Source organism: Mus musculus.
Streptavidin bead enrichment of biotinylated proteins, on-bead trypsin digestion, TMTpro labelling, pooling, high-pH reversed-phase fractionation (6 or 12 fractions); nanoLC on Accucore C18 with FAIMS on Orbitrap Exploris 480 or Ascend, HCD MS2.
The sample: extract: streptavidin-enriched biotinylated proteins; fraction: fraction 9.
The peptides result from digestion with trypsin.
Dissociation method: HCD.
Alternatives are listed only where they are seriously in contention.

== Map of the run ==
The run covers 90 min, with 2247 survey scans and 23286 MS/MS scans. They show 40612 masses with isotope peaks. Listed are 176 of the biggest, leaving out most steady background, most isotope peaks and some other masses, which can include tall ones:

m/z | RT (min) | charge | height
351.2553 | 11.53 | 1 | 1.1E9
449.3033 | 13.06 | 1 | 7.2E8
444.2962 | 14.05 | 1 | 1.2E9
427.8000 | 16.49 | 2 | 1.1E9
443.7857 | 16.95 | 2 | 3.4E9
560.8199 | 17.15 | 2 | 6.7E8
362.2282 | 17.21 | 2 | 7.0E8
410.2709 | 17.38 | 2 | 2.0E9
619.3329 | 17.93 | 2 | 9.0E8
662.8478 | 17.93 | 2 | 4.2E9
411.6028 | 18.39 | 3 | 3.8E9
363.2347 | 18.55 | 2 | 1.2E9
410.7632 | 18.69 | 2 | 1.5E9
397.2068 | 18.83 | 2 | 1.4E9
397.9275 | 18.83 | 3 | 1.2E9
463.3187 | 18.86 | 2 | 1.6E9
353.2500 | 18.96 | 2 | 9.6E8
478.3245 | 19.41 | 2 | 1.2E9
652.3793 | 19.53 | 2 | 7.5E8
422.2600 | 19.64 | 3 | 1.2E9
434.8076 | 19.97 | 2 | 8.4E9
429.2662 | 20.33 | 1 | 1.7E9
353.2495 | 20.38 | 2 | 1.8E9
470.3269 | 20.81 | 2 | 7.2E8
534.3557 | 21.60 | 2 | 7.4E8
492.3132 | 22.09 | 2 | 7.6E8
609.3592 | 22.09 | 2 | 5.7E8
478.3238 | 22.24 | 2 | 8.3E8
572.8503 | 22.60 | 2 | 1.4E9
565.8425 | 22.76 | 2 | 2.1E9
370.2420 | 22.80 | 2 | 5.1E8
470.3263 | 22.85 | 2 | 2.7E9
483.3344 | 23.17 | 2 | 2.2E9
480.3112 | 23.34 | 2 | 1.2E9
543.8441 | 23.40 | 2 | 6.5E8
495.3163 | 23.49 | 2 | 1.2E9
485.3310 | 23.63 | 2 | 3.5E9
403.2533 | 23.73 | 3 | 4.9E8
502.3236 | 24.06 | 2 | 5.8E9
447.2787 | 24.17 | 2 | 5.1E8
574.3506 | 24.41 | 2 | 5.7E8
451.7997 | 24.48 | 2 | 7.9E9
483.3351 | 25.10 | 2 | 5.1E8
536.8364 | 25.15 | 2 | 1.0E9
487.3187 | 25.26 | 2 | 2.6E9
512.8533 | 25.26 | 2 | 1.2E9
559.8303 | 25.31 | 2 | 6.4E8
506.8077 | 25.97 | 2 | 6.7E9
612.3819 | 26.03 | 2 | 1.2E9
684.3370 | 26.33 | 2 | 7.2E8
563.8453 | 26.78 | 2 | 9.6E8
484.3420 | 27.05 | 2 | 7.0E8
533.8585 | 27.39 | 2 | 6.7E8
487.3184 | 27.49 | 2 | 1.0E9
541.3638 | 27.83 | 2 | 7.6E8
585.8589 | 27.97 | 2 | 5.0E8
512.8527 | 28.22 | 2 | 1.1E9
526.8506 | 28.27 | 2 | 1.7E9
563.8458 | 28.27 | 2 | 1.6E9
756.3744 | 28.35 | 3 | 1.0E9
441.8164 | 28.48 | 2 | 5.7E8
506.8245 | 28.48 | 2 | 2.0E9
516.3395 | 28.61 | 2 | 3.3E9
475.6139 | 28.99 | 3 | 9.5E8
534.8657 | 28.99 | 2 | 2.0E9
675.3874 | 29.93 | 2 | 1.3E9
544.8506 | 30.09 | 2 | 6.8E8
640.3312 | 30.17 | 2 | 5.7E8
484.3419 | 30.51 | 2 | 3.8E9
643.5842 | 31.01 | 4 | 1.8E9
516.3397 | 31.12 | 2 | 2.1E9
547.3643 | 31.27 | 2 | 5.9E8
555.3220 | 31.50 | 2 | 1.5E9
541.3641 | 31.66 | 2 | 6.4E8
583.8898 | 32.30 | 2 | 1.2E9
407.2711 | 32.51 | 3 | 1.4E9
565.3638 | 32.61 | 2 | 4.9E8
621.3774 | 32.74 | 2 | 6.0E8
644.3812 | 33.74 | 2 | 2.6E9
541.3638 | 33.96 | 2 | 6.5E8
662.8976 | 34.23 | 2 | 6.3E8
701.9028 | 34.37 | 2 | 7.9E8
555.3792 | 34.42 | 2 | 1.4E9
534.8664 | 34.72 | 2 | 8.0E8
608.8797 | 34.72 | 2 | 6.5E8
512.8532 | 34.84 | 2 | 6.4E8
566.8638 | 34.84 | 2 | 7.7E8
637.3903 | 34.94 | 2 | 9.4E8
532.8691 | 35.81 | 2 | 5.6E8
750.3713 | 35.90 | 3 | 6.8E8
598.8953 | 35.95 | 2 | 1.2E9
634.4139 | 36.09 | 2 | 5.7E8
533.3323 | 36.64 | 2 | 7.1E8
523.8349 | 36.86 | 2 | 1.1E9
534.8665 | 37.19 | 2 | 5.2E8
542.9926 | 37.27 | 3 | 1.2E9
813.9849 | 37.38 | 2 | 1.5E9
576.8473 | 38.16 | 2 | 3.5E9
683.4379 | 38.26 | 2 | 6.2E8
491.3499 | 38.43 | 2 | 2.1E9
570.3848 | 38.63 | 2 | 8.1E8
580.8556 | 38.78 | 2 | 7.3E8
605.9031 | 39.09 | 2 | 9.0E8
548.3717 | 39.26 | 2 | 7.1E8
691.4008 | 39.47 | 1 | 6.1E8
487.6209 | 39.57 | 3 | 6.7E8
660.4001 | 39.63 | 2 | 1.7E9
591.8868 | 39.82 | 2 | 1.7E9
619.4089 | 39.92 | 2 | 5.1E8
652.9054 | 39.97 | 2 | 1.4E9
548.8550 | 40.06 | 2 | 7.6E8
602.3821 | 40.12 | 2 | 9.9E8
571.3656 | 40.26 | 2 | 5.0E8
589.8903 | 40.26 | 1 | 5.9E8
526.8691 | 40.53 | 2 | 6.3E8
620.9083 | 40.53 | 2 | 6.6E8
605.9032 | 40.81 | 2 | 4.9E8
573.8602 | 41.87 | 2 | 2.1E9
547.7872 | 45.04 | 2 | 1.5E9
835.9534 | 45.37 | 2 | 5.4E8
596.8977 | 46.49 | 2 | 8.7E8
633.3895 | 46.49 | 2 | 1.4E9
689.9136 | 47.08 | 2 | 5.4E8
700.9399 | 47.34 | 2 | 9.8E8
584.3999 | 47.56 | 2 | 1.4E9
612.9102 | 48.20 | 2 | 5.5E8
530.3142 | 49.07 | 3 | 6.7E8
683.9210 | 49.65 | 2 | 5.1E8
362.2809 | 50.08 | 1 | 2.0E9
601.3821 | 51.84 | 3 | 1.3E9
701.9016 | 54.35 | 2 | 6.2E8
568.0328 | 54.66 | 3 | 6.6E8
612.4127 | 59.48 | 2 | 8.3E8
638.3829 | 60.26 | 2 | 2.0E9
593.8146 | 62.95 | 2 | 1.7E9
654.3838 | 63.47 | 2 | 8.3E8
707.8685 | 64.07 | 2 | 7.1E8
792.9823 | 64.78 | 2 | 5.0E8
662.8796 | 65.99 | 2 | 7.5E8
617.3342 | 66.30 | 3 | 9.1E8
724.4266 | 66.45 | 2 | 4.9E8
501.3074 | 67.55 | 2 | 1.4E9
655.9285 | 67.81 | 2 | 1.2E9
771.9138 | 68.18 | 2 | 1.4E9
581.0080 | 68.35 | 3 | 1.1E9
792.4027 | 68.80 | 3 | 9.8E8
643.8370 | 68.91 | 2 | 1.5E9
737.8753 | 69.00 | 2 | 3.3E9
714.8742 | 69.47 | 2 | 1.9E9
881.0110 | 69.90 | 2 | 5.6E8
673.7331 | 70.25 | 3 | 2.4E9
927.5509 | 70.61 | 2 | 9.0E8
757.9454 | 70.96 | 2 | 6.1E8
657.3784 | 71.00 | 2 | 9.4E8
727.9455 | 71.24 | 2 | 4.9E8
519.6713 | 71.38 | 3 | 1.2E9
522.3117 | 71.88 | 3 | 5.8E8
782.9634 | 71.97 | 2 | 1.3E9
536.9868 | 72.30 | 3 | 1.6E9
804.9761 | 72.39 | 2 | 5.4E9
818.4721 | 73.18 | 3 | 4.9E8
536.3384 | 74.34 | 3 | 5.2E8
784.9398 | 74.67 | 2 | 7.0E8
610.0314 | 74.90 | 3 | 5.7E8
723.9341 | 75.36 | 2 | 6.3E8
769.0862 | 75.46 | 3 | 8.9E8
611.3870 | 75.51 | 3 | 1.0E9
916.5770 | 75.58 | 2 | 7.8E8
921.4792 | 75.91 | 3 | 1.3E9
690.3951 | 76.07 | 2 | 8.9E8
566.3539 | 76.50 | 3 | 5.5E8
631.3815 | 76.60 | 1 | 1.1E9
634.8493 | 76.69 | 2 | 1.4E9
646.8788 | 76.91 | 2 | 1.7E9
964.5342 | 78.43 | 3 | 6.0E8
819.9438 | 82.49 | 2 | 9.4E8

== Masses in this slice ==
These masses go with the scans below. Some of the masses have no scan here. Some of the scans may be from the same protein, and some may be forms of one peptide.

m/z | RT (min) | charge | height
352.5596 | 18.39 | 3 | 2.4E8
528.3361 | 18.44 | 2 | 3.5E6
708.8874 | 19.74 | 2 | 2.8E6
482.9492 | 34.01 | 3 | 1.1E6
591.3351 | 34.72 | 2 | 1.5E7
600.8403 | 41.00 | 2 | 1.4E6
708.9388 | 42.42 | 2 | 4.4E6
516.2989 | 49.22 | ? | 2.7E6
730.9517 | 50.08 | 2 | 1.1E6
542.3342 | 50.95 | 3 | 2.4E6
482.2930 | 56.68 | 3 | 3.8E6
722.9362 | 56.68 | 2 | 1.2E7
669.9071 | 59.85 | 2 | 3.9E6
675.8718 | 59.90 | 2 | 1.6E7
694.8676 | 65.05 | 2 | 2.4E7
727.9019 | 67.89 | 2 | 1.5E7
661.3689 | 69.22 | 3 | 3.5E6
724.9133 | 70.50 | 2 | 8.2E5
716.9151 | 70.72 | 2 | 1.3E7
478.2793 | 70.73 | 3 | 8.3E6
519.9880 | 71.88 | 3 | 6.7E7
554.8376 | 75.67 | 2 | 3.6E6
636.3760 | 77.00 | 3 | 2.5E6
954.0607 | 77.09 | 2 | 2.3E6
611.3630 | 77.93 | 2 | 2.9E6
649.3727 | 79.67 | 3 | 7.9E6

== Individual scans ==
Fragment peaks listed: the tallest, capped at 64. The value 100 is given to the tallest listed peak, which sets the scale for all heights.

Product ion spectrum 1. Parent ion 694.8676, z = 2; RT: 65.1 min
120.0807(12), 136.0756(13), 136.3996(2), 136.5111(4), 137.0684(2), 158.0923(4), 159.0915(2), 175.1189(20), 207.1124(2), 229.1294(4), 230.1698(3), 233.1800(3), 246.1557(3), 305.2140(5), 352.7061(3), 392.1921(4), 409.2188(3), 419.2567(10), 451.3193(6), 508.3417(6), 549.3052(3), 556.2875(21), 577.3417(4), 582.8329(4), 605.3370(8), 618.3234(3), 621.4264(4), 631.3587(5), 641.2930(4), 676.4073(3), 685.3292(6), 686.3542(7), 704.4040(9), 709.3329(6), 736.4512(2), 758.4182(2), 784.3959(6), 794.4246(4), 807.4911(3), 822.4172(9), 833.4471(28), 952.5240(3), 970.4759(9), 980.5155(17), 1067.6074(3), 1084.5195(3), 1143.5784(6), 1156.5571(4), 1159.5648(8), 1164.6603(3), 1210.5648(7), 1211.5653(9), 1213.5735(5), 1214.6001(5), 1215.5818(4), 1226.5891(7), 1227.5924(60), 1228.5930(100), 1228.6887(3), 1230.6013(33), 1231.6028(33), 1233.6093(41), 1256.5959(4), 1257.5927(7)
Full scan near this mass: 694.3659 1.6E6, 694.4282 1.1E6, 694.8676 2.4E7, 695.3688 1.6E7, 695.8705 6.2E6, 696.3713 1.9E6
Fragment ions:
* 833.4471 = b4
* 556.2875 = y4
* 175.1189 = y1
* 980.5155 = b5
* 136.0756 = imm Y
* 120.0807 = imm F
* 419.2567 = b1
* 704.4040 = b3
* 970.4759 = y7
* 605.3370 = b2
* 686.3542 = precursor-17(2+)
* 1143.5784 = b6
* 784.3959 = y6
* 685.3292 = y5
* 305.2140 = whole tag
* 229.1294 = y2-17
* 392.1921 = y3-17
* 158.0923 = y1-17
* 577.3417 = a2
* 246.1557 = y2
* 952.5240 = a5
* 409.2188 = y3
* 676.4073 = a3
* 159.0915 = imm W
Interpretation: [TMTpro]-NWVEFYAR, 0.99

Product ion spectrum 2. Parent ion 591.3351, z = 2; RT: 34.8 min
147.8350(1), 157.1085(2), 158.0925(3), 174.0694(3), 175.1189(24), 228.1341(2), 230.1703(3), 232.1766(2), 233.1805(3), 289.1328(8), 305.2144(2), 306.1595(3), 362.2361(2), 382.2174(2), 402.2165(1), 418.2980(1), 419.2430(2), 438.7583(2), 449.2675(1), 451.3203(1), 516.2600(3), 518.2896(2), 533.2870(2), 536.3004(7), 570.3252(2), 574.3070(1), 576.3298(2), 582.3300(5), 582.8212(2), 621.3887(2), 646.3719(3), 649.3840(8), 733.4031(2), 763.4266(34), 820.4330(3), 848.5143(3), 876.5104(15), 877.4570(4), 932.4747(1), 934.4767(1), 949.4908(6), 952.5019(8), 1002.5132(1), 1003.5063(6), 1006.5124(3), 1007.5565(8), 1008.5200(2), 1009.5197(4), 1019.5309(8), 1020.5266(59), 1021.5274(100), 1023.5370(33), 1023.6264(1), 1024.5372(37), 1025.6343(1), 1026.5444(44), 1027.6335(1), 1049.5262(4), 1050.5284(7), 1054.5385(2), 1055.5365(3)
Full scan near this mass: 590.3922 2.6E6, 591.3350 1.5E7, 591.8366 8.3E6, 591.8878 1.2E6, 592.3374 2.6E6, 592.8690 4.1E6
Fragment ions:
* 763.4266 = b5
* 175.1189 = y1
* 876.5104 = b6
* 1007.5565 = b7
* 289.1328 = y2-17
* 649.3840 = b4
* 536.3004 = b3
* 582.3300 = precursor-18(2+)
* 848.5143 = a6
* 158.0925 = y1-17
* 516.2600 = y4-17
* 820.4330 = y7
* 306.1595 = y2
* 646.3719 = y5
* 733.4031 = y6
* 419.2430 = y3
* 305.2144 = whole tag
* 362.2361 = b1
* 157.1085 = y1-18
* 533.2870 = y4
* 621.3887 = a4
* 518.2896 = b3-18
* 582.8212 = precursor-17(2+)
* 449.2675 = b2
* 402.2165 = y3-17
Interpretation: [TMTpro]-GSSLNIMR, 0.99

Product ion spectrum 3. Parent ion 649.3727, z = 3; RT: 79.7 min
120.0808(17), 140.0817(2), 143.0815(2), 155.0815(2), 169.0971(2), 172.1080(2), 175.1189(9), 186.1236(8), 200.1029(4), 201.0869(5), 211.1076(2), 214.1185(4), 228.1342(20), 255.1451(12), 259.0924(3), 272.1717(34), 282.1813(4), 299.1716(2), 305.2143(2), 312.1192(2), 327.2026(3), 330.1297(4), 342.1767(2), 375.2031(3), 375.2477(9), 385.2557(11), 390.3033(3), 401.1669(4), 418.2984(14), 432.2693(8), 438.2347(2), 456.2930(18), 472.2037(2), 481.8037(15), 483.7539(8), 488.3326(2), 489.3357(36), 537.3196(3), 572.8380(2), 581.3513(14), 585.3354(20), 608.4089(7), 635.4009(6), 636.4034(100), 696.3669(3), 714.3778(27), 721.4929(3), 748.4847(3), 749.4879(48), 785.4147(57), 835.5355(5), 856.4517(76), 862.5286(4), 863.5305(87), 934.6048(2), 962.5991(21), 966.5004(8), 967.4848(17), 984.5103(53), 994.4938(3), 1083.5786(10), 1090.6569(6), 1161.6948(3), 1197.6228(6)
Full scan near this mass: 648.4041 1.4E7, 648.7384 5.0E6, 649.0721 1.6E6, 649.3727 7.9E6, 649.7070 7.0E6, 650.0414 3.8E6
Fragment ions:
* 636.4034 = b3
* 863.5305 = b5
* 856.4517 = y8
* 785.4147 = y7
* 984.5103 = y9
* 749.4879 = b4
* 489.3357 = b2
* 272.1717 = y2
* 714.3778 = y6
* 962.5991 = b6
* 228.1342 = LN internal
* 585.3354 = y5
* 456.2930 = y4
* 120.0808 = imm F
* 967.4848 = y9-17
* 418.2984 = b1
* 255.1451 = y2-17
* 385.2557 = y3
* 1083.5786 = y10
* 175.1189 = y1
* 483.7539 = y9-18(2+)
* 186.1236 = NV-28 internal
* 966.5004 = y9-18
* 608.4089 = a3
* 1197.6228 = y11
* 1090.6569 = b7
* 835.5355 = a5
* 201.0869 = AE internal
* 214.1185 = NV internal
* 330.1297 = AEE internal
* 200.1029 = QA internal
* 282.1813 = ALP internal
* 401.1669 = AAEE internal
* 696.3669 = y6-18
* 1161.6948 = b8
* 390.3033 = a1
* 327.2026 = LNV internal
* 721.4929 = a4
* 259.0924 = EE internal
* 375.2031 = FLN internal
* 934.6048 = a6
* 172.1080 = QA-28 internal
* 143.0815 = AA internal
* 342.1767 = NVQ internal
* 305.2143 = whole tag
* 312.1192 = AEE-18 internal
* 299.1716 = VQA internal
Interpretation: [TMTpro]-LAFLNVQAAEEALPR, 0.99

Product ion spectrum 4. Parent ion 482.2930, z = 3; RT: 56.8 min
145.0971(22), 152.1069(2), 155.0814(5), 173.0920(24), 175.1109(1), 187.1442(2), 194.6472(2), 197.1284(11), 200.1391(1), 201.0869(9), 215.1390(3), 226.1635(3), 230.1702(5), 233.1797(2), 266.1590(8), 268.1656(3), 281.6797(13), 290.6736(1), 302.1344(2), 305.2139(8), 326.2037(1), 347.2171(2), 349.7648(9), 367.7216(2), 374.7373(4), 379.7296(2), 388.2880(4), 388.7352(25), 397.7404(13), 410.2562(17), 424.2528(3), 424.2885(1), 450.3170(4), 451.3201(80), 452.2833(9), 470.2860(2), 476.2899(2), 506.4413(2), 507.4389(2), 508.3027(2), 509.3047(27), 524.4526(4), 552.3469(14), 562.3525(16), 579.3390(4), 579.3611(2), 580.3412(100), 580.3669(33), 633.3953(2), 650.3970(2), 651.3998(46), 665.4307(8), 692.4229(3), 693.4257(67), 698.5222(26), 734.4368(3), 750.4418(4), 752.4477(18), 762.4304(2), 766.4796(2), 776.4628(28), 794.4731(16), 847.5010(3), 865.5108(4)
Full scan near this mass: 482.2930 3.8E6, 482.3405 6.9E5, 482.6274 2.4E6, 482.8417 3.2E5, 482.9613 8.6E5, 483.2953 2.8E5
Fragment ions:
* 580.3412 = b3
* 451.3201 = y1
* 693.4257 = b4
* 651.3998 = y3
* 580.3669 = y2
* 776.4628 = b5-18
* 509.3047 = b2
* 173.0920 = TA internal
* 145.0971 = TA-28 internal
* 752.4477 = y4
* 562.3525 = y2-18
* 794.4731 = b5
* 552.3469 = a3
* 281.6797 = y2-18(2+)
* 197.1284 = LT-18 internal
* 452.2833 = b1
* 201.0869 = AE internal
* 665.4307 = a4
* 305.2139 = whole tag
* 155.0814 = TA-18 internal
* 865.5108 = b6
* 215.1390 = LT internal
* 847.5010 = b6-18
* 734.4368 = y4-18
* 226.1635 = y1(2+)
* 302.1344 = TAE internal
* 476.2899 = precursor-18(3+)
* 187.1442 = LT-28 internal
* 633.3953 = y3-18
* 766.4796 = a5
* 367.7216 = y4-18(2+)
* 326.2037 = y3(2+)
* 424.2885 = a1
Interpretation: [TMTpro]-FGALTAEK[TMTpro], 0.99

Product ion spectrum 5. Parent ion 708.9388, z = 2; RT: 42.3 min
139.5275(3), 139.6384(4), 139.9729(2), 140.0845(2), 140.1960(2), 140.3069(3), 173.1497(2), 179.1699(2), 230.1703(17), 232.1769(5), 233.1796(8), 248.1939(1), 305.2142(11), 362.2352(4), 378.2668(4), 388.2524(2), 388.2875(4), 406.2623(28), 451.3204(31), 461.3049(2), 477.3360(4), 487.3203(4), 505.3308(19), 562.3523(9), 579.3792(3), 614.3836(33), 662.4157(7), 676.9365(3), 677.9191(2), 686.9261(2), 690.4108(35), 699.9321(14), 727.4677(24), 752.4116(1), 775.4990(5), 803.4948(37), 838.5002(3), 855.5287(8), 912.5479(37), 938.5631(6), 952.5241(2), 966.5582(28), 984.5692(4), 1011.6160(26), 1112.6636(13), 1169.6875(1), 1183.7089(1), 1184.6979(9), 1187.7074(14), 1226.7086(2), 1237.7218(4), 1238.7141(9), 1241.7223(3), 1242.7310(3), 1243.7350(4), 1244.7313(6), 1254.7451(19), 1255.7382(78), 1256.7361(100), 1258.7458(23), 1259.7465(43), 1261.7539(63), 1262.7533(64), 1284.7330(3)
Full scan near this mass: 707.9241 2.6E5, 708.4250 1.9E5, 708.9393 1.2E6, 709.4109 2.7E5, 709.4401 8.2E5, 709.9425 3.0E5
Fragment ions:
* 912.5479 = y5
* 803.4948 = b5
* 690.4108 = b4
* 614.3836 = y2
* 451.3204 = y1
* 966.5582 = b6
* 406.2623 = b1
* 1011.6160 = y6
* 727.4677 = y3
* 505.3308 = b2
* 699.9321 = precursor-18(2+)
* 305.2142 = whole tag
* 562.3523 = b3
* 855.5287 = y4
* 662.4157 = a4
* 938.5631 = a6
* 775.4990 = a5
* 487.3203 = b2-18
* 378.2668 = a1
* 477.3360 = a2
* 838.5002 = y4-17
Interpretation: [TMTpro]-TVGQLYK[TMTpro], 0.99

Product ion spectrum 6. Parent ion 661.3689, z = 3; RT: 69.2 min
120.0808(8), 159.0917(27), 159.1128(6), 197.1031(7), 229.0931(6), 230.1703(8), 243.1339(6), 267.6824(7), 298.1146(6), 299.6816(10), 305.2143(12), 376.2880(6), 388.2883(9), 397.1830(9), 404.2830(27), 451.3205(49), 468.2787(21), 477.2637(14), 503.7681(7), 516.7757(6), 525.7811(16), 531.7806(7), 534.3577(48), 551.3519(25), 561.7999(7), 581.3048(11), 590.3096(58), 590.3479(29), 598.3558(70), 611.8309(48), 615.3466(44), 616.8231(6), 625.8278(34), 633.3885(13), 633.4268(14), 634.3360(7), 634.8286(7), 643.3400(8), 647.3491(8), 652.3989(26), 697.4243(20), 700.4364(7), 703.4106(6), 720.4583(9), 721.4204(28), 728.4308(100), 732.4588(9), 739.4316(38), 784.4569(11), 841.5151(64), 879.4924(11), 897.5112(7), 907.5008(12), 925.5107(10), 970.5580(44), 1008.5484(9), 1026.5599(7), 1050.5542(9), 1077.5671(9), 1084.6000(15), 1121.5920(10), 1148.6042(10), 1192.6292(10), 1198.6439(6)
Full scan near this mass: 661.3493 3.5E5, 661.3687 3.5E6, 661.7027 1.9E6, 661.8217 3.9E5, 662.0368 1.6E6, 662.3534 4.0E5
Fragment ions:
* 728.4308 = b3
* 598.3558 = y2
* 841.5151 = b4
* 451.3205 = y1
* 534.3577 = y2-64
* 615.3466 = b2
* 970.5580 = b5
* 468.2787 = b1
* 697.4243 = y3
* 1084.6000 = b6
* 633.4268 = y3-64
* 305.2143 = whole tag
* 784.4569 = y4
* 299.6816 = y2(2+)
* 720.4583 = y4-64
* 120.0808 = imm F
* 267.6824 = y2-64(2+)
* 700.4364 = a3
* 1198.6439 = b7
Interpretation: [TMTpro]-YFLLENNSVM[Oxidation]K[TMTpro], 0.99

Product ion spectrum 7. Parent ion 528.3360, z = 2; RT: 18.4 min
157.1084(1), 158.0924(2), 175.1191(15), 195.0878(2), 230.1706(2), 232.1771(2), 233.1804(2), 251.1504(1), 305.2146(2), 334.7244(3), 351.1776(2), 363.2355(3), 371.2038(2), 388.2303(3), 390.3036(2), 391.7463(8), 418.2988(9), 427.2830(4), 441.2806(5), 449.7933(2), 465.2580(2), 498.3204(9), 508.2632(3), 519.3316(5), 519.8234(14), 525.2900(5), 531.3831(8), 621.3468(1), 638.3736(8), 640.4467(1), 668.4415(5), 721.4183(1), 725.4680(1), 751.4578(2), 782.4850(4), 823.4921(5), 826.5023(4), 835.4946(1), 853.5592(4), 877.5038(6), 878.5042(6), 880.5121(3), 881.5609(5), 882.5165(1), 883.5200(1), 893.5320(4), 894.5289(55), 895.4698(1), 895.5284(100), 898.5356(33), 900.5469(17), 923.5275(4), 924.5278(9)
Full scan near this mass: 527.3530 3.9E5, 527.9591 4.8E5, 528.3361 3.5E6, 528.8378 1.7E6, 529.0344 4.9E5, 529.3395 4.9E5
Fragment ions:
* 175.1191 = y1
* 519.8234 = precursor-17(2+)
* 418.2988 = b1
* 531.3831 = b2
* 638.3736 = y6
* 391.7463 = b5(2+)
* 519.3316 = precursor-18(2+)
* 881.5609 = b6
* 525.2900 = y5
* 441.2806 = b6(2+)
* 668.4415 = b3
* 782.4850 = b5
* 853.5592 = a6
* 508.2632 = y5-17
* 388.2303 = y4
* 363.2355 = b4(2+)
* 371.2038 = y4-17
* 390.3036 = a1
* 305.2146 = whole tag
* 158.0924 = y1-17
* 351.1776 = HGGV internal
* 157.1084 = y1-18
* 640.4467 = a3
* 725.4680 = b4
* 621.3468 = y6-17
Interpretation: [TMTpro]-LIHGGVR, 0.99

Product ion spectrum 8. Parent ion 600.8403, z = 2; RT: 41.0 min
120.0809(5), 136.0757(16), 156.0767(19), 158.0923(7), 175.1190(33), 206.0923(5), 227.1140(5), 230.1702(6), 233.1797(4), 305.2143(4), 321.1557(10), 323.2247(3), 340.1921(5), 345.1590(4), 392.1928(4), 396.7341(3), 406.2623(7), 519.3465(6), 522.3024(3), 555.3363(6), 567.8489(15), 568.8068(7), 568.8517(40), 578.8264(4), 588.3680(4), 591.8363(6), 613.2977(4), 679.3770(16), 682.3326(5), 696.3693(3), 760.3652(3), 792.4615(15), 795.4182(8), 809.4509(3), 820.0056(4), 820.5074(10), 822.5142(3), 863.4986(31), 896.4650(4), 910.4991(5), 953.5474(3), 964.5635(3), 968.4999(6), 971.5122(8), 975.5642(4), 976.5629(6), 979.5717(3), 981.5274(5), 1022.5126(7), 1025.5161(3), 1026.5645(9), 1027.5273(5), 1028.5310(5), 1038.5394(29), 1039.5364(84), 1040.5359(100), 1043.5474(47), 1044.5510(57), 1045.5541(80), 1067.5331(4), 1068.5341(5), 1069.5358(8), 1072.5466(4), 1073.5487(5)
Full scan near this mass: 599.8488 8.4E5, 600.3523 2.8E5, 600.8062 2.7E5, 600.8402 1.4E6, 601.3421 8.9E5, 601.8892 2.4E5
Fragment ions:
* 175.1190 = y1
* 863.4986 = b5
* 679.3770 = b3
* 136.0757 = imm Y
* 792.4615 = b4
* 321.1557 = y2-17
* 1026.5645 = b6
* 795.4182 = y6
* 158.0923 = y1-17
* 406.2623 = b1
* 591.8363 = precursor-18(2+)
* 519.3465 = b2
* 682.3326 = y5
* 345.1590 = C[Carbamidomethyl]LA internal
* 305.2143 = whole tag
* 392.1928 = y3-17
* 522.3024 = y4
Interpretation: [TMTpro]-TIC[Carbamidomethyl]LAYR, 0.50 / [TMTpro]-TIC[Carbamidomethyl]IAYR, 0.50
Leucine and isoleucine cannot be told apart here.

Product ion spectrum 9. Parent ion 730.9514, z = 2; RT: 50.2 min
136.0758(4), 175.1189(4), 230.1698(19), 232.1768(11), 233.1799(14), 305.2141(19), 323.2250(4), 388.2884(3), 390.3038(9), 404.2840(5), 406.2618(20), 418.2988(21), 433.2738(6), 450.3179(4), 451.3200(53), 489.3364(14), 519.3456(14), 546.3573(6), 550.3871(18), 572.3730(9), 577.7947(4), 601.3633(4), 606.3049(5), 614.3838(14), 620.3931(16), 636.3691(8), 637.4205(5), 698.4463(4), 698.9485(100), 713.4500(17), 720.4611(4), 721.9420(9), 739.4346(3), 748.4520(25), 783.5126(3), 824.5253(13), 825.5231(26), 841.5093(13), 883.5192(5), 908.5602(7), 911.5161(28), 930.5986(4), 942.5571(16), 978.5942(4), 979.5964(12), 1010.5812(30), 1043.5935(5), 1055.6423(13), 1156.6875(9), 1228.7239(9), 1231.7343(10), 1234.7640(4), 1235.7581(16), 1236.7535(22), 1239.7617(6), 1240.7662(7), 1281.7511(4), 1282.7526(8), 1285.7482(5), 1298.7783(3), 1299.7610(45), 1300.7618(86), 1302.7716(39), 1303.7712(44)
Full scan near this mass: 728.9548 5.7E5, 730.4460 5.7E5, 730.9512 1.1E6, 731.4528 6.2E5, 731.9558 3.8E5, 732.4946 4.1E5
Fragment ions:
* 451.3200 = y1
* 1010.5812 = b6
* 911.5161 = b5
* 748.4520 = b4
* 406.2618 = b1
* 305.2141 = whole tag
* 550.3871 = y2
* 713.4500 = y3
* 942.5571 = y5
* 620.3931 = b3
* 519.3456 = b2
* 1055.6423 = y6
* 841.5093 = y4
* 721.9420 = precursor-18(2+)
* 883.5192 = a5
* 720.4611 = a4
* 136.0758 = imm Y
Interpretation: [TMTpro]-TLTQYVK[TMTpro], 0.99

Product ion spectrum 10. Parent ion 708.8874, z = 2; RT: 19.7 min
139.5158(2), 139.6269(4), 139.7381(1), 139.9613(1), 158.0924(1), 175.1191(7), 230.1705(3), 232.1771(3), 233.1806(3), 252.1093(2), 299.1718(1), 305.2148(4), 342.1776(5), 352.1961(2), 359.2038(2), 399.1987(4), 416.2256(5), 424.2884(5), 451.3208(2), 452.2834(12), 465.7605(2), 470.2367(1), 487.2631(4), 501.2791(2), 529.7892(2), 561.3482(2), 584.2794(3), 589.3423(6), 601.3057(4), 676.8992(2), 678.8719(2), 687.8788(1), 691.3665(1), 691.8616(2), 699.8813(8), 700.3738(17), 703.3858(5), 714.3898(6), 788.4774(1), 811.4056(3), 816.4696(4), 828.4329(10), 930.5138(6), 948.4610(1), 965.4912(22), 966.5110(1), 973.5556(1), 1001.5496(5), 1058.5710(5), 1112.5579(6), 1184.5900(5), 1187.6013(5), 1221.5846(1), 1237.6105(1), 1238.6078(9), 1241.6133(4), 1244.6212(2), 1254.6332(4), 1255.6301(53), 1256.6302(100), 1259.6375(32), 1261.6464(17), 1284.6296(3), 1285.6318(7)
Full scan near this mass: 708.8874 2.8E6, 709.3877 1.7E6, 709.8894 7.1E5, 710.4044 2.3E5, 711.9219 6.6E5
Fragment ions:
* 965.4912 = y9
* 700.3738 = precursor-17(2+)
* 452.2834 = b1
* 828.4329 = y8
* 699.8813 = precursor-18(2+)
* 175.1191 = y1
* 930.5138 = b5
* 589.3423 = b2
* 714.3898 = y7
* 1001.5496 = b6
* 703.3858 = b3
* 1058.5710 = b7
* 424.2884 = a1
* 416.2256 = y4
* 342.1776 = y3-17
* 305.2148 = whole tag
* 601.3057 = y6
* 816.4696 = b4
* 399.1987 = y4-17
* 487.2631 = y5
* 811.4056 = y8-17
* 584.2794 = y6-17
* 529.7892 = b7(2+)
* 465.7605 = b5(2+)
* 501.2791 = b6(2+)
* 359.2038 = y3
* 561.3482 = a2
* 948.4610 = y9-17
* 158.0924 = y1-17
* 470.2367 = y5-17
* 788.4774 = a4
* 299.1718 = LNA internal
* 973.5556 = a6
Interpretation: [TMTpro]-FHNLNAGPSR, 0.99

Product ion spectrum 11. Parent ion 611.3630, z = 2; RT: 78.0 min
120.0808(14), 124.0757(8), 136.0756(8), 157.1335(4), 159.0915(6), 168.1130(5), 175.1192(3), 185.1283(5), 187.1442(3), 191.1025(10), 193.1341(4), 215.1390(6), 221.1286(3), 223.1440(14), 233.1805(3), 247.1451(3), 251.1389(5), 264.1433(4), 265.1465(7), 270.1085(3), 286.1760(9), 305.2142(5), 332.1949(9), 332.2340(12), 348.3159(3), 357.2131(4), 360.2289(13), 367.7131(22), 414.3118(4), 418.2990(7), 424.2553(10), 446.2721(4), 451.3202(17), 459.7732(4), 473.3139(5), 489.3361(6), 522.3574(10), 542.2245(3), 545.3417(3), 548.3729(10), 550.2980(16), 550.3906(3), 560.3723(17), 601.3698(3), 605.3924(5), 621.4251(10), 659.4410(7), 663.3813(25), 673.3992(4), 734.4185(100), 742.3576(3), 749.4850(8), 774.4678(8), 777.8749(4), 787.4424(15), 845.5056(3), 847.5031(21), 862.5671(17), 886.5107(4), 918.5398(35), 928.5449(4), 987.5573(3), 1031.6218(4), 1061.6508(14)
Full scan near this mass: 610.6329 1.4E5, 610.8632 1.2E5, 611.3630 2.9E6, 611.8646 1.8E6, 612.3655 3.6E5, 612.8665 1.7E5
Fragment ions:
* 734.4185 = b4
* 918.5398 = b6
* 663.3813 = b3
* 847.5031 = b5
* 550.2980 = b2
* 191.1025 = y2
* 286.1760 = y3-18
* 305.2142 = whole tag
* 1031.6218 = b7
* 357.2131 = y4-18
Interpretation: [TMTpro]-MNLAIALTA, 0.99

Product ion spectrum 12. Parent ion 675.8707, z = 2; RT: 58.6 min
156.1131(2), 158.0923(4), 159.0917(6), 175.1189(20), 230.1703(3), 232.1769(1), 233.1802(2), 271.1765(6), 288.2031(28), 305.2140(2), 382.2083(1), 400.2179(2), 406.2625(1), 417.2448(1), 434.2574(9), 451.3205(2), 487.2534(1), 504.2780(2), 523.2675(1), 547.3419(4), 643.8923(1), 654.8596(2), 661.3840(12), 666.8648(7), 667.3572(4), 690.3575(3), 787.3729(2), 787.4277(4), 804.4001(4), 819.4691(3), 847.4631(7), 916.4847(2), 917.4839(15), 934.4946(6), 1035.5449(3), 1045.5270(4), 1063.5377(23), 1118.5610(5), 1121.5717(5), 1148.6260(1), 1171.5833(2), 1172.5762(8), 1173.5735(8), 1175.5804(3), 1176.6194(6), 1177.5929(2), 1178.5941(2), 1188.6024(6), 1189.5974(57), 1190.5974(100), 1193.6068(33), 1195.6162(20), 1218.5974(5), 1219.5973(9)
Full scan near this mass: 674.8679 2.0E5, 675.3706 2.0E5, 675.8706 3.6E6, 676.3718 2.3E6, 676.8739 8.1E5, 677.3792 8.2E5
Fragment ions:
* 288.2031 = y2
* 1063.5377 = b6
* 175.1189 = y1
* 917.4839 = y7
* 661.3840 = b3
* 434.2574 = b1
* 666.8648 = precursor-18(2+)
* 847.4631 = b4
* 934.4946 = b5
* 159.0917 = imm W
* 1176.6194 = b7
* 271.1765 = y2-17
* 158.0923 = y1-17
* 667.3572 = precursor-17(2+)
* 547.3419 = b2
* 1045.5270 = b6-18
* 804.4001 = y6
* 1035.5449 = a6
* 690.3575 = y5
* 819.4691 = a4
* 305.2140 = whole tag
* 916.4847 = b5-18
* 787.3729 = y6-17
* 504.2780 = y4
* 400.2179 = y3-17
* 487.2534 = y4-17
* 406.2625 = a1
* 417.2448 = y3
* 1148.6260 = a7
Interpretation: [TMTpro]-ELNWSELR, 0.99

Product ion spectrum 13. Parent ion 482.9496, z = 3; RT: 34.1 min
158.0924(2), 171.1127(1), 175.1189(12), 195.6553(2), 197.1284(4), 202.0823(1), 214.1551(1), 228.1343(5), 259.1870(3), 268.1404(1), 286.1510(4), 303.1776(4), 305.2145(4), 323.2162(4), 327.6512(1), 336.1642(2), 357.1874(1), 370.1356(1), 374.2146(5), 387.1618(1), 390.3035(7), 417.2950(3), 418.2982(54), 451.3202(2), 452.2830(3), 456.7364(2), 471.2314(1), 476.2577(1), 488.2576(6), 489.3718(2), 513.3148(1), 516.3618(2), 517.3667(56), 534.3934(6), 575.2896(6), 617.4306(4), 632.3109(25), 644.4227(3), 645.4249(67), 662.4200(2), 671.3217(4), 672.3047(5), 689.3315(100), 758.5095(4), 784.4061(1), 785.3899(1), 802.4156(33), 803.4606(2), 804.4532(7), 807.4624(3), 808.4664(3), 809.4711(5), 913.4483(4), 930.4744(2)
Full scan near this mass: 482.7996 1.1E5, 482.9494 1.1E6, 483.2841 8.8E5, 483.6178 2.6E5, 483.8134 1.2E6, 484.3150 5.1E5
Fragment ions:
* 689.3315 = y7
* 645.4249 = b3
* 517.3667 = b2
* 418.2982 = b1
* 802.4156 = y8
* 632.3109 = y6
* 175.1189 = y1
* 390.3035 = a1
* 575.2896 = y5
* 488.2576 = y4
* 374.2146 = y3
* 672.3047 = y7-17
* 228.1343 = VQ internal
* 913.4483 = y9-17
* 671.3217 = y7-18
* 617.4306 = a3
* 305.2145 = whole tag
* 758.5095 = b4
* 303.1776 = y2
* 286.1510 = y2-17
* 456.7364 = y9-18(2+)
* 158.0924 = y1-17
* 336.1642 = y7-18(2+)
* 930.4744 = y9
* 489.3718 = a2
* 171.1127 = IG internal
* 202.0823 = SN internal
* 784.4061 = y8-18
* 785.3899 = y8-17
* 471.2314 = y4-17
* 357.1874 = y3-17
Interpretation: [TMTpro]-IVQIGGSNAQR, 0.99

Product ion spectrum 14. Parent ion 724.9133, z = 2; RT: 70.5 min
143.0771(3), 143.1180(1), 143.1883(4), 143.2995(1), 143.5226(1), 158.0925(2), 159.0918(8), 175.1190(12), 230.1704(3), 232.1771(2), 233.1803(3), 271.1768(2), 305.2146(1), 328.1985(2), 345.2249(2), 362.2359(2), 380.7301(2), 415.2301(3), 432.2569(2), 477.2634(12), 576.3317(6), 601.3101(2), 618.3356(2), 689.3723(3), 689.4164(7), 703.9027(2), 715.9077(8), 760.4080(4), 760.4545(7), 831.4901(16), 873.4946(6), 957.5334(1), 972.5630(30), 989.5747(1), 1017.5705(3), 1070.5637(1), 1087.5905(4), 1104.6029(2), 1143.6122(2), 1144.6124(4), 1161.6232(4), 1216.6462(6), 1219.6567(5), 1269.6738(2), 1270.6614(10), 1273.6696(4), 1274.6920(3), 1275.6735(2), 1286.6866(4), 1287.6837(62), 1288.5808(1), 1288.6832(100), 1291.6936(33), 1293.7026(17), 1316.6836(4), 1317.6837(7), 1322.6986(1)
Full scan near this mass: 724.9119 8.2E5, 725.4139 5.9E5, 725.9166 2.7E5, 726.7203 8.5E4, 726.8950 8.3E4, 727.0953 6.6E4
Fragment ions:
* 972.5630 = y9
* 831.4901 = b6
* 175.1190 = y1
* 477.2634 = b2
* 159.0918 = imm W
* 715.9077 = precursor-18(2+)
* 760.4545 = b5
* 689.4164 = b4
* 576.3317 = b3
* 873.4946 = y8
* 1087.5905 = y10
* 760.4080 = y7
* 1161.6232 = b9
* 689.3723 = y6
* 1017.5705 = b7
* 415.2301 = y4-17
* 328.1985 = y3-17
* 618.3356 = y5
* 1104.6029 = b8
* 432.2569 = y4
* 158.0925 = y1-17
* 362.2359 = b1
* 601.3101 = y5-17
* 1143.6122 = b9-18
* 271.1768 = y2-17
* 345.2249 = y3
* 989.5747 = a7
* 1070.5637 = y10-17
* 305.2146 = whole tag
Interpretation: [TMTpro]-GDVLAAWSGIR, 0.99

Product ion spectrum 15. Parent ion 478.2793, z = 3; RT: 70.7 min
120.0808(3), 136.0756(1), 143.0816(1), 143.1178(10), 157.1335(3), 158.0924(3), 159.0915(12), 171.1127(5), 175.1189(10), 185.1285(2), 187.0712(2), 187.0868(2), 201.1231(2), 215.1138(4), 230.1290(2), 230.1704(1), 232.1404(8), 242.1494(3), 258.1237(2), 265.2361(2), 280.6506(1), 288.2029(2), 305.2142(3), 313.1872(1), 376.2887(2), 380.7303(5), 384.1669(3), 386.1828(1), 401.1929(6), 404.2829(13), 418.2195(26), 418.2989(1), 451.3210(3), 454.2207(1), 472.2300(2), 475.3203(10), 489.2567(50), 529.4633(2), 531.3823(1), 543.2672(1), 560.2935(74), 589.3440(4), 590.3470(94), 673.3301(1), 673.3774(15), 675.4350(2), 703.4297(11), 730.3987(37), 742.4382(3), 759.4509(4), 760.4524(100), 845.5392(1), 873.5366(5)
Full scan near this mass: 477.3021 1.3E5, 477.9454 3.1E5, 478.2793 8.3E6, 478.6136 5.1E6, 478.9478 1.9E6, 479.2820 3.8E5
Fragment ions:
* 760.4524 = b5
* 590.3470 = b3
* 560.2935 = y5
* 489.2567 = y4
* 730.3987 = y7
* 418.2195 = y3
* 673.3774 = y6
* 404.2829 = b1
* 159.0915 = imm W
* 703.4297 = b4
* 175.1189 = y1
* 143.1178 = IG-28 internal
* 475.3203 = b2
* 232.1404 = y2
* 401.1929 = y3-17
* 873.5366 = b6
* 171.1127 = IG internal
* 215.1138 = y2-17
* 742.4382 = b5-18
* 305.2142 = whole tag
* 158.0924 = y1-17
* 242.1494 = GLA internal
* 157.1335 = LA-28 internal
* 376.2887 = a1
* 258.1237 = AW internal
* 472.2300 = y4-17
* 185.1285 = LA internal
* 187.0712 = AD internal
* 230.1290 = AW-28 internal
* 675.4350 = a4
* 143.0816 = AA internal
* 543.2672 = y5-17
* 845.5392 = a6
* 313.1872 = GLAA internal
* 280.6506 = y5(2+)
* 386.1828 = AAWG internal
Interpretation: [TMTpro]-VADIGLAAWGR, 0.99

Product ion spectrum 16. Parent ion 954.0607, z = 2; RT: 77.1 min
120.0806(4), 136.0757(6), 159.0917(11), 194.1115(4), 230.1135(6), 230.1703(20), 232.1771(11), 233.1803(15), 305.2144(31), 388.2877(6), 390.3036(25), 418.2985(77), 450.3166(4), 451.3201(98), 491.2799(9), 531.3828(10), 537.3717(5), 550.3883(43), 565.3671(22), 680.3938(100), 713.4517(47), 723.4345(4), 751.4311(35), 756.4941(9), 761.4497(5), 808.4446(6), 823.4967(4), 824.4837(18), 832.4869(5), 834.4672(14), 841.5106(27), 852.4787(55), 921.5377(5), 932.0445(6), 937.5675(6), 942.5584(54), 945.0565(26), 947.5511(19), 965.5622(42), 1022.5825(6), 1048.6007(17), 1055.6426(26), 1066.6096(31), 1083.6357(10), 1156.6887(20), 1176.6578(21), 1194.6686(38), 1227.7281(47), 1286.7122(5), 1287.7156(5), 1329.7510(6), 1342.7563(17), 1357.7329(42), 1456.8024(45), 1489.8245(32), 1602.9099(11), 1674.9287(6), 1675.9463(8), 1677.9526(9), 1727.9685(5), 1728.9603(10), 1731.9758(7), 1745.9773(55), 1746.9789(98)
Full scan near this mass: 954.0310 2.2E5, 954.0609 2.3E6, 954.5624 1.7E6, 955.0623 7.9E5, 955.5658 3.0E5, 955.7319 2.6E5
Compared with scan 9, the neutral mass is about 446.22 Da heavier. Shared peaks include that scan's y1, y2, y3, y4, y5 and y6. Moved by the same mass: that scan's b1 to 852.4787 (b5 here), b2 to 965.5622 (b6 here), b3 to 1066.6096 (b7 here), b4 to 1194.6686 (b8 here), b5 to 1357.7329 (b9 here).
Fragment ions:
* 680.3938 = b3
* 451.3201 = y1
* 418.2985 = b1
* 852.4787 = b5
* 942.5584 = y5
* 713.4517 = y3
* 1227.7281 = y8
* 1456.8024 = b10
* 550.3883 = y2
* 965.5622 = b6
* 1357.7329 = b9
* 1194.6686 = b8
* 751.4311 = b4
* 1489.8245 = y10
* 305.2144 = whole tag
* 1066.6096 = b7
* 841.5106 = y4
* 1055.6426 = y6
* 945.0565 = precursor-18(2+)
* 390.3036 = a1
* 565.3671 = b2
* 1176.6578 = b8-18
* 1156.6887 = y7
* 947.5511 = b6-18
* 824.4837 = y4-17
* 1342.7563 = y9
* 1048.6007 = b7-18
* 834.4672 = b5-18
* 230.1135 = TQ internal
* 937.5675 = a6
* 136.0757 = imm Y
* 537.3717 = a2
* 823.4967 = y4-18
* 120.0806 = imm F
* 723.4345 = a4
Interpretation: [TMTpro]-LFDATLTQYVK[TMTpro], 0.99

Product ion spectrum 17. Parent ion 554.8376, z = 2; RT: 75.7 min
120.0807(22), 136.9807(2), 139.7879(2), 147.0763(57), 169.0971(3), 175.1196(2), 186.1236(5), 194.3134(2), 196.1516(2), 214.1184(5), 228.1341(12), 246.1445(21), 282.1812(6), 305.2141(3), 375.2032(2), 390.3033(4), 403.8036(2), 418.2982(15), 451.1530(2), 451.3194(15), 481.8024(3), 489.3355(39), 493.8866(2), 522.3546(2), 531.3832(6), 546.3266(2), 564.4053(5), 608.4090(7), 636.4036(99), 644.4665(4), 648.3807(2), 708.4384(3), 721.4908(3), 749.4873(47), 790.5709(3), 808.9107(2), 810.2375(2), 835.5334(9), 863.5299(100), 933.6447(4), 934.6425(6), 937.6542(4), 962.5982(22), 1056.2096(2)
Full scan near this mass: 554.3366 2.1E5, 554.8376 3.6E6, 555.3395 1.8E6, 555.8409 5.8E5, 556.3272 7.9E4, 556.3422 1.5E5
Relative to scan 3, the neutral mass is about 837.44 Da lighter. Shared peaks include scan 3's b1, b2, b3, b4, b5 and b6. Shifted by that mass: scan 3's y9 to 147.0763 (y1 here), y10 to 246.1445 (y2 here).
Fragment ions:
* 863.5299 = b5
* 636.4036 = b3
* 147.0763 = y1
* 749.4873 = b4
* 489.3355 = b2
* 962.5982 = b6
* 120.0807 = imm F
* 246.1445 = y2
* 418.2982 = b1
* 228.1341 = y2-18
* 835.5334 = a5
* 608.4090 = a3
* 186.1236 = NV-28 internal
* 214.1184 = NV internal
* 390.3033 = a1
* 305.2141 = whole tag
* 721.4908 = a4
* 546.3266 = precursor-17(2+)
* 375.2032 = FLN internal
Interpretation: [TMTpro]-LAFLNVQ, 0.99

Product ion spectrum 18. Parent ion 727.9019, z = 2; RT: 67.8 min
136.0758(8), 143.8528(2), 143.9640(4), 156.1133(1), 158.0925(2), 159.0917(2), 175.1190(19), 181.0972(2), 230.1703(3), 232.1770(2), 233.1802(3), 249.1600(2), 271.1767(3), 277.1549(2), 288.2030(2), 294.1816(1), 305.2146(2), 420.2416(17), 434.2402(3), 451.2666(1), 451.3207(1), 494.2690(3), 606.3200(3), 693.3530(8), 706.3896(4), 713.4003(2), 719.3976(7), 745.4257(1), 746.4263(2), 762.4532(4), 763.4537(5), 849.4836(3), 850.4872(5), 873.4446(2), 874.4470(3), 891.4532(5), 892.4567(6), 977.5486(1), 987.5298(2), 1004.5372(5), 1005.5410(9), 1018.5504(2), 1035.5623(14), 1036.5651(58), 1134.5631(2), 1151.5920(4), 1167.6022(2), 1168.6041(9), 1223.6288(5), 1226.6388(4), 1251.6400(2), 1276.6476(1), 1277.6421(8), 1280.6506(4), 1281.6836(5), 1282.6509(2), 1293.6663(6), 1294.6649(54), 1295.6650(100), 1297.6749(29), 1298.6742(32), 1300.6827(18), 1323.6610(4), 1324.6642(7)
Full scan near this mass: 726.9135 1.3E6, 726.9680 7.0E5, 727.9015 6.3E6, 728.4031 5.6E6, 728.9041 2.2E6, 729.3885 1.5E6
Fragment ions:
* 175.1190 = y1
* 420.2416 = b1
* 1035.5623 = y8
* 693.3530 = b3
* 136.0758 = imm Y
* 891.4532 = b5
* 1004.5372 = b6
* 762.4532 = y6
* 271.1767 = y2-17
* 849.4836 = y7
* 606.3200 = b2
* 434.2402 = y3-17
* 873.4446 = b5-18
* 158.0925 = y1-17
* 1167.6022 = b7
* 159.0917 = imm W
* 305.2146 = whole tag
* 288.2030 = y2
* 451.2666 = y3
* 745.4257 = y6-17
Interpretation: [TMTpro]-DWSPTLYIR, 0.99

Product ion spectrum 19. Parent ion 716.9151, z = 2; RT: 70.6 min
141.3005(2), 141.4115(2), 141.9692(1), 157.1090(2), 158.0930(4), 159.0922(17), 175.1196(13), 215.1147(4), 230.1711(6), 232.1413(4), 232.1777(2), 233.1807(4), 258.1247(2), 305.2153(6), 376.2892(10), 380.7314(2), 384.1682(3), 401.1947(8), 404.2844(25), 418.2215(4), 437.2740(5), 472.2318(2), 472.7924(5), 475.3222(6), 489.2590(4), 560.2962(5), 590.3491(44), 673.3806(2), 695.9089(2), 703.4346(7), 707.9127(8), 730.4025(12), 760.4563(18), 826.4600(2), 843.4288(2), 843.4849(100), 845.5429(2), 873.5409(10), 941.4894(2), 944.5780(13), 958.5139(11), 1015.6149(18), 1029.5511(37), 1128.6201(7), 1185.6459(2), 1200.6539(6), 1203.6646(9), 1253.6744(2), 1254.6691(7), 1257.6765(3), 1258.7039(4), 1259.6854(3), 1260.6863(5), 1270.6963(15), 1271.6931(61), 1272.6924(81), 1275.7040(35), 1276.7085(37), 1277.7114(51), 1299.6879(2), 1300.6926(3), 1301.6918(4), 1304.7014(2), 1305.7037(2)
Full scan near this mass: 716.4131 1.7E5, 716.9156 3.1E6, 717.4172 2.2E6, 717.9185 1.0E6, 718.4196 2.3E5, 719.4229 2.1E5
Same neutral mass as scan 15, at another charge and at about the same time. The peaks in common include scan 15's b6, y1, y2, y3, y4, y5, y6 and y7.
Fragment ions:
* 843.4849 = y8
* 590.3491 = b3
* 1029.5511 = y10
* 404.2844 = b1
* 1015.6149 = b8
* 760.4563 = b5
* 159.0922 = imm W
* 175.1196 = y1
* 944.5780 = b7
* 730.4025 = y7
* 958.5139 = y9
* 873.5409 = b6
* 376.2892 = a1
* 707.9127 = precursor-18(2+)
* 401.1947 = y3-17
* 703.4346 = b4
* 305.2153 = whole tag
* 475.3222 = b2
* 560.2962 = y5
* 489.2590 = y4
* 158.0930 = y1-17
* 418.2215 = y3
* 232.1413 = y2
* 215.1147 = y2-17
* 472.2318 = y4-17
* 673.3806 = y6
* 941.4894 = y9-17
* 845.5429 = a6
* 258.1247 = AW internal
* 157.1090 = y1-18
* 826.4600 = y8-17
Interpretation: [TMTpro]-VADIGLAAWGR, 0.99

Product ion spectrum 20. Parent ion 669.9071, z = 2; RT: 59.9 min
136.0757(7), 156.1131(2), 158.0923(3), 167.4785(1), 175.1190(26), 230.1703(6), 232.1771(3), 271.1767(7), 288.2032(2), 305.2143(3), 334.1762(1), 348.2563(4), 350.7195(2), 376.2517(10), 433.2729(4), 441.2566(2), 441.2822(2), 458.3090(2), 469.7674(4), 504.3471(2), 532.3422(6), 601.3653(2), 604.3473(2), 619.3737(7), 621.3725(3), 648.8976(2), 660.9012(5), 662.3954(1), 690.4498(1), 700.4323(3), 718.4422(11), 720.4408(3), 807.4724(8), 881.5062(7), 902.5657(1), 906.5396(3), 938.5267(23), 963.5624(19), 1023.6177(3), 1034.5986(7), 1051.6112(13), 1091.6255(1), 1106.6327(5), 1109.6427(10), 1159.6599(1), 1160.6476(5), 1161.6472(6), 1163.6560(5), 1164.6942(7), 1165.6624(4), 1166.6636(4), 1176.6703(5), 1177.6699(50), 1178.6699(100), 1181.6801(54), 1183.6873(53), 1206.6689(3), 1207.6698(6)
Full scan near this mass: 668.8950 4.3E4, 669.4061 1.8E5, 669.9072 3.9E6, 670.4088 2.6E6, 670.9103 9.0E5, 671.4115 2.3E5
Fragment ions:
* 175.1190 = y1
* 938.5267 = b7
* 963.5624 = y9
* 1051.6112 = b8
* 718.4422 = b5
* 376.2517 = b1
* 807.4724 = y7
* 619.3737 = b4
* 271.1767 = y2-17
* 881.5062 = b6
* 136.0757 = imm Y
* 1164.6942 = b9
* 532.3422 = b3
* 660.9012 = precursor-18(2+)
* 433.2729 = b2
* 348.2563 = a1
* 305.2143 = whole tag
* 621.3725 = y5
* 906.5396 = y8
* 700.4323 = b5-18
* 720.4408 = y6
* 1023.6177 = a8
* 158.0923 = y1-17
* 504.3471 = a3
* 458.3090 = y4
* 288.2032 = y2
* 604.3473 = y5-17
* 601.3653 = b4-18
* 441.2822 = y4-17
* 690.4498 = a5
* 334.1762 = YGI internal
Interpretation: [TMTpro]-AGVSVYGIIR, 0.99

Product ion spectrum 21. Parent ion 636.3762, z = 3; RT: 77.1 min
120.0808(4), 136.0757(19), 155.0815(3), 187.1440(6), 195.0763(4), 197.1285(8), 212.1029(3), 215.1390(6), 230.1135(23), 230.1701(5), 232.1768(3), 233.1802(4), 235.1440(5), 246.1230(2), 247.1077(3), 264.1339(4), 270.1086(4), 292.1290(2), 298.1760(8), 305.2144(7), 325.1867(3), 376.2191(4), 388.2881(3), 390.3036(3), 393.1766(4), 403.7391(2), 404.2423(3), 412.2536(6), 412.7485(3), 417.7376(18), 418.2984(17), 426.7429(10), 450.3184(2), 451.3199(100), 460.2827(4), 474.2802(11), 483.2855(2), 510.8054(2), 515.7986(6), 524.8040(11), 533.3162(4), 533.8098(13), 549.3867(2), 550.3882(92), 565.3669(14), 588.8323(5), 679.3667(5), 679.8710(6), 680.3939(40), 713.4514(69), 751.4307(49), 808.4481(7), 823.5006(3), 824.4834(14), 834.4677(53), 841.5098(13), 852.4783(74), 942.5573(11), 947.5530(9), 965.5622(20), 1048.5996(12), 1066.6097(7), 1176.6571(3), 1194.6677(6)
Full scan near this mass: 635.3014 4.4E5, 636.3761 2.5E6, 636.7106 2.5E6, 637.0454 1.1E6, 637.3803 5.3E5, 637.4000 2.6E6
Same neutral mass as scan 16, in a different charge state and at about the same time. Recurring here: scan 16's b6, b7, b8, y1, y2, y3, y4 and y5.
Fragment ions:
* 451.3199 = y1
* 550.3882 = y2
* 852.4783 = b5
* 713.4514 = y3
* 834.4677 = b5-18
* 751.4307 = b4
* 680.3939 = b3
* 230.1135 = TQ internal
* 965.5622 = b6
* 136.0757 = imm Y
* 418.2984 = b1
* 824.4834 = y4-17
* 565.3669 = b2
* 841.5098 = y4
* 1048.5996 = b7-18
* 942.5573 = y5
* 947.5530 = b6-18
* 197.1285 = TL-18 internal
* 1066.6097 = b7
* 305.2144 = whole tag
* 187.1440 = TL-28 internal
* 215.1390 = TL internal
* 1194.6677 = b8
* 393.1766 = TQY internal
* 120.0808 = imm F
* 264.1339 = QY-28 internal
* 390.3036 = a1
* 212.1029 = TQ-18 internal
* 1176.6571 = b8-18
* 412.7485 = y4-17(2+)
* 823.5006 = y4-18
* 292.1290 = QY internal
Interpretation: [TMTpro]-LFDATLTQYVK[TMTpro], 0.99

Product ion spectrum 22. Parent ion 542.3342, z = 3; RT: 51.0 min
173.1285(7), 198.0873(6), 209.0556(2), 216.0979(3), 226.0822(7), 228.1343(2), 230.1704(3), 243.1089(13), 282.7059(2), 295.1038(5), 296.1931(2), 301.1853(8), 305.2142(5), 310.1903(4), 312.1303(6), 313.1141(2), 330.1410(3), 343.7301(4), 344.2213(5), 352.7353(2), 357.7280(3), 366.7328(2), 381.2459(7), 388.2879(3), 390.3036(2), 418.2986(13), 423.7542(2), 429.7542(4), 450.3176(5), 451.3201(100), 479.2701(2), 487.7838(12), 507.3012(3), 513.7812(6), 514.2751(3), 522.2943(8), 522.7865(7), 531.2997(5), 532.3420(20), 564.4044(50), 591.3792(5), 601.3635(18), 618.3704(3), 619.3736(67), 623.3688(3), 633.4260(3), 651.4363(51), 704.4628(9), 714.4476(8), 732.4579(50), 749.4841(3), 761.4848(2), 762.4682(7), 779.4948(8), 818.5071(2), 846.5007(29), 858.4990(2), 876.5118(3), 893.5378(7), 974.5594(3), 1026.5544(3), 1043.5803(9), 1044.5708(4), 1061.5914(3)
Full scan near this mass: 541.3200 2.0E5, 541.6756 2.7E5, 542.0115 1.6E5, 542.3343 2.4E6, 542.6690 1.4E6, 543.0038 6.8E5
Fragment ions:
* 451.3201 = y1
* 619.3736 = b3
* 651.4363 = y3
* 564.4044 = y2
* 732.4579 = b4
* 846.5007 = b5
* 532.3420 = b2
* 601.3635 = b3-18
* 243.1089 = NQ internal
* 418.2986 = b1
* 704.4628 = a4
* 1043.5803 = b7-18
* 779.4948 = y4
* 714.4476 = b4-18
* 893.5378 = y5
* 762.4682 = y4-17
* 381.2459 = y4-18(2+)
* 198.0873 = QS-18 internal
* 312.1303 = NQS-18 internal
* 591.3792 = a3
* 305.2142 = whole tag
* 1044.5708 = b7-17
* 876.5118 = y5-17
* 633.4260 = y3-18
* 1061.5914 = b7
* 216.0979 = QS internal
* 974.5594 = b6
* 330.1410 = NQS internal
* 228.1343 = LN internal
* 390.3036 = a1
* 818.5071 = a5
* 761.4848 = y4-18
* 282.7059 = y2(2+)
Interpretation: [TMTpro]-INSLNQSIK[TMTpro], 0.99

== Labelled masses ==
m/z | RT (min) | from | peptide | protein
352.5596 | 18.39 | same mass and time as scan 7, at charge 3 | [TMTpro]-LIHGGVR | Gpd2
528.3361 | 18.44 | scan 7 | [TMTpro]-LIHGGVR | Gpd2
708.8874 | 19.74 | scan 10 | [TMTpro]-FHNLNAGPSR | Gpd2
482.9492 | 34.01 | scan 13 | [TMTpro]-IVQIGGSNAQR | Ttc38
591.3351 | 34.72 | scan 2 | [TMTpro]-GSSLNIMR | Fn3krp
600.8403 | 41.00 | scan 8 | [TMTpro]-TIC[Carbamidomethyl]LAYR (I or L uncertain) | Atp2b3 (or a close relative)
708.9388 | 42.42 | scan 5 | [TMTpro]-TVGQLYK[TMTpro] | Myh10 (or a close relative)
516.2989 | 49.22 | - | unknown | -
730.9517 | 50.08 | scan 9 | [TMTpro]-TLTQYVK[TMTpro] | Ttc38
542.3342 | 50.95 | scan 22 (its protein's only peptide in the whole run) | [TMTpro]-INSLNQSIK[TMTpro] | Armc10 (rests on one peptide)
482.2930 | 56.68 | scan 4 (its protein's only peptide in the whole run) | [TMTpro]-FGALTAEK[TMTpro] | Lypla2 (rests on one peptide)
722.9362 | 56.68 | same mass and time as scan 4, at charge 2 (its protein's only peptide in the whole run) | [TMTpro]-FGALTAEK[TMTpro] | Lypla2 (rests on one peptide)
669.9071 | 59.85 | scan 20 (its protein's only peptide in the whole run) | [TMTpro]-AGVSVYGIIR | Cmbl (rests on one peptide)
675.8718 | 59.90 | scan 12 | [TMTpro]-ELNWSELR | Gpd2
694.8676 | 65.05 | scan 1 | [TMTpro]-NWVEFYAR | Fn3krp
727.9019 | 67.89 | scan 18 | [TMTpro]-DWSPTLYIR | Gpd2
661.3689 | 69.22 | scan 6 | [TMTpro]-YFLLENNSVM[Oxidation]K[TMTpro] | Dpp10
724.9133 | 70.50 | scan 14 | [TMTpro]-GDVLAAWSGIR | Gpd2
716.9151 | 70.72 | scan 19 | [TMTpro]-VADIGLAAWGR | Ahcy
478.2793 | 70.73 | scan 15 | [TMTpro]-VADIGLAAWGR | Ahcy
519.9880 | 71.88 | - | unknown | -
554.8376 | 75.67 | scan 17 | [TMTpro]-LAFLNVQ | Gpd2
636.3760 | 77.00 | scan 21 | [TMTpro]-LFDATLTQYVK[TMTpro] | Ttc38
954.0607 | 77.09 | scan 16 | [TMTpro]-LFDATLTQYVK[TMTpro] | Ttc38
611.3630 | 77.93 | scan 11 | [TMTpro]-MNLAIALTA | Gpd2
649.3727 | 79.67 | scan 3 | [TMTpro]-LAFLNVQAAEEALPR | Gpd2

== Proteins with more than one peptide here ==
- Scans 1 and 2: 2 peptides of Ketosamine-3-kinase (Fn3krp, Q8K274). These scans cover residues 163-170 and 298-305 of its 309 residues.
- Scans 3, 7, 10, 11, 12, 14, 17 and 18: 8 peptides of Glycerol-3-phosphate dehydrogenase, mitochondrial (Gpd2, Q64521). These scans cover residues 114-120, 228-236, 392-402, 454-463, 474-482, 558-572 and 580-587 of its 727 residues.
- Scans 9, 13, 16 and 21: 3 peptides of Tetratricopeptide repeat protein 38 (Ttc38, A3KMP2). These scans cover residues 26-36 and 401-411 of its 465 residues.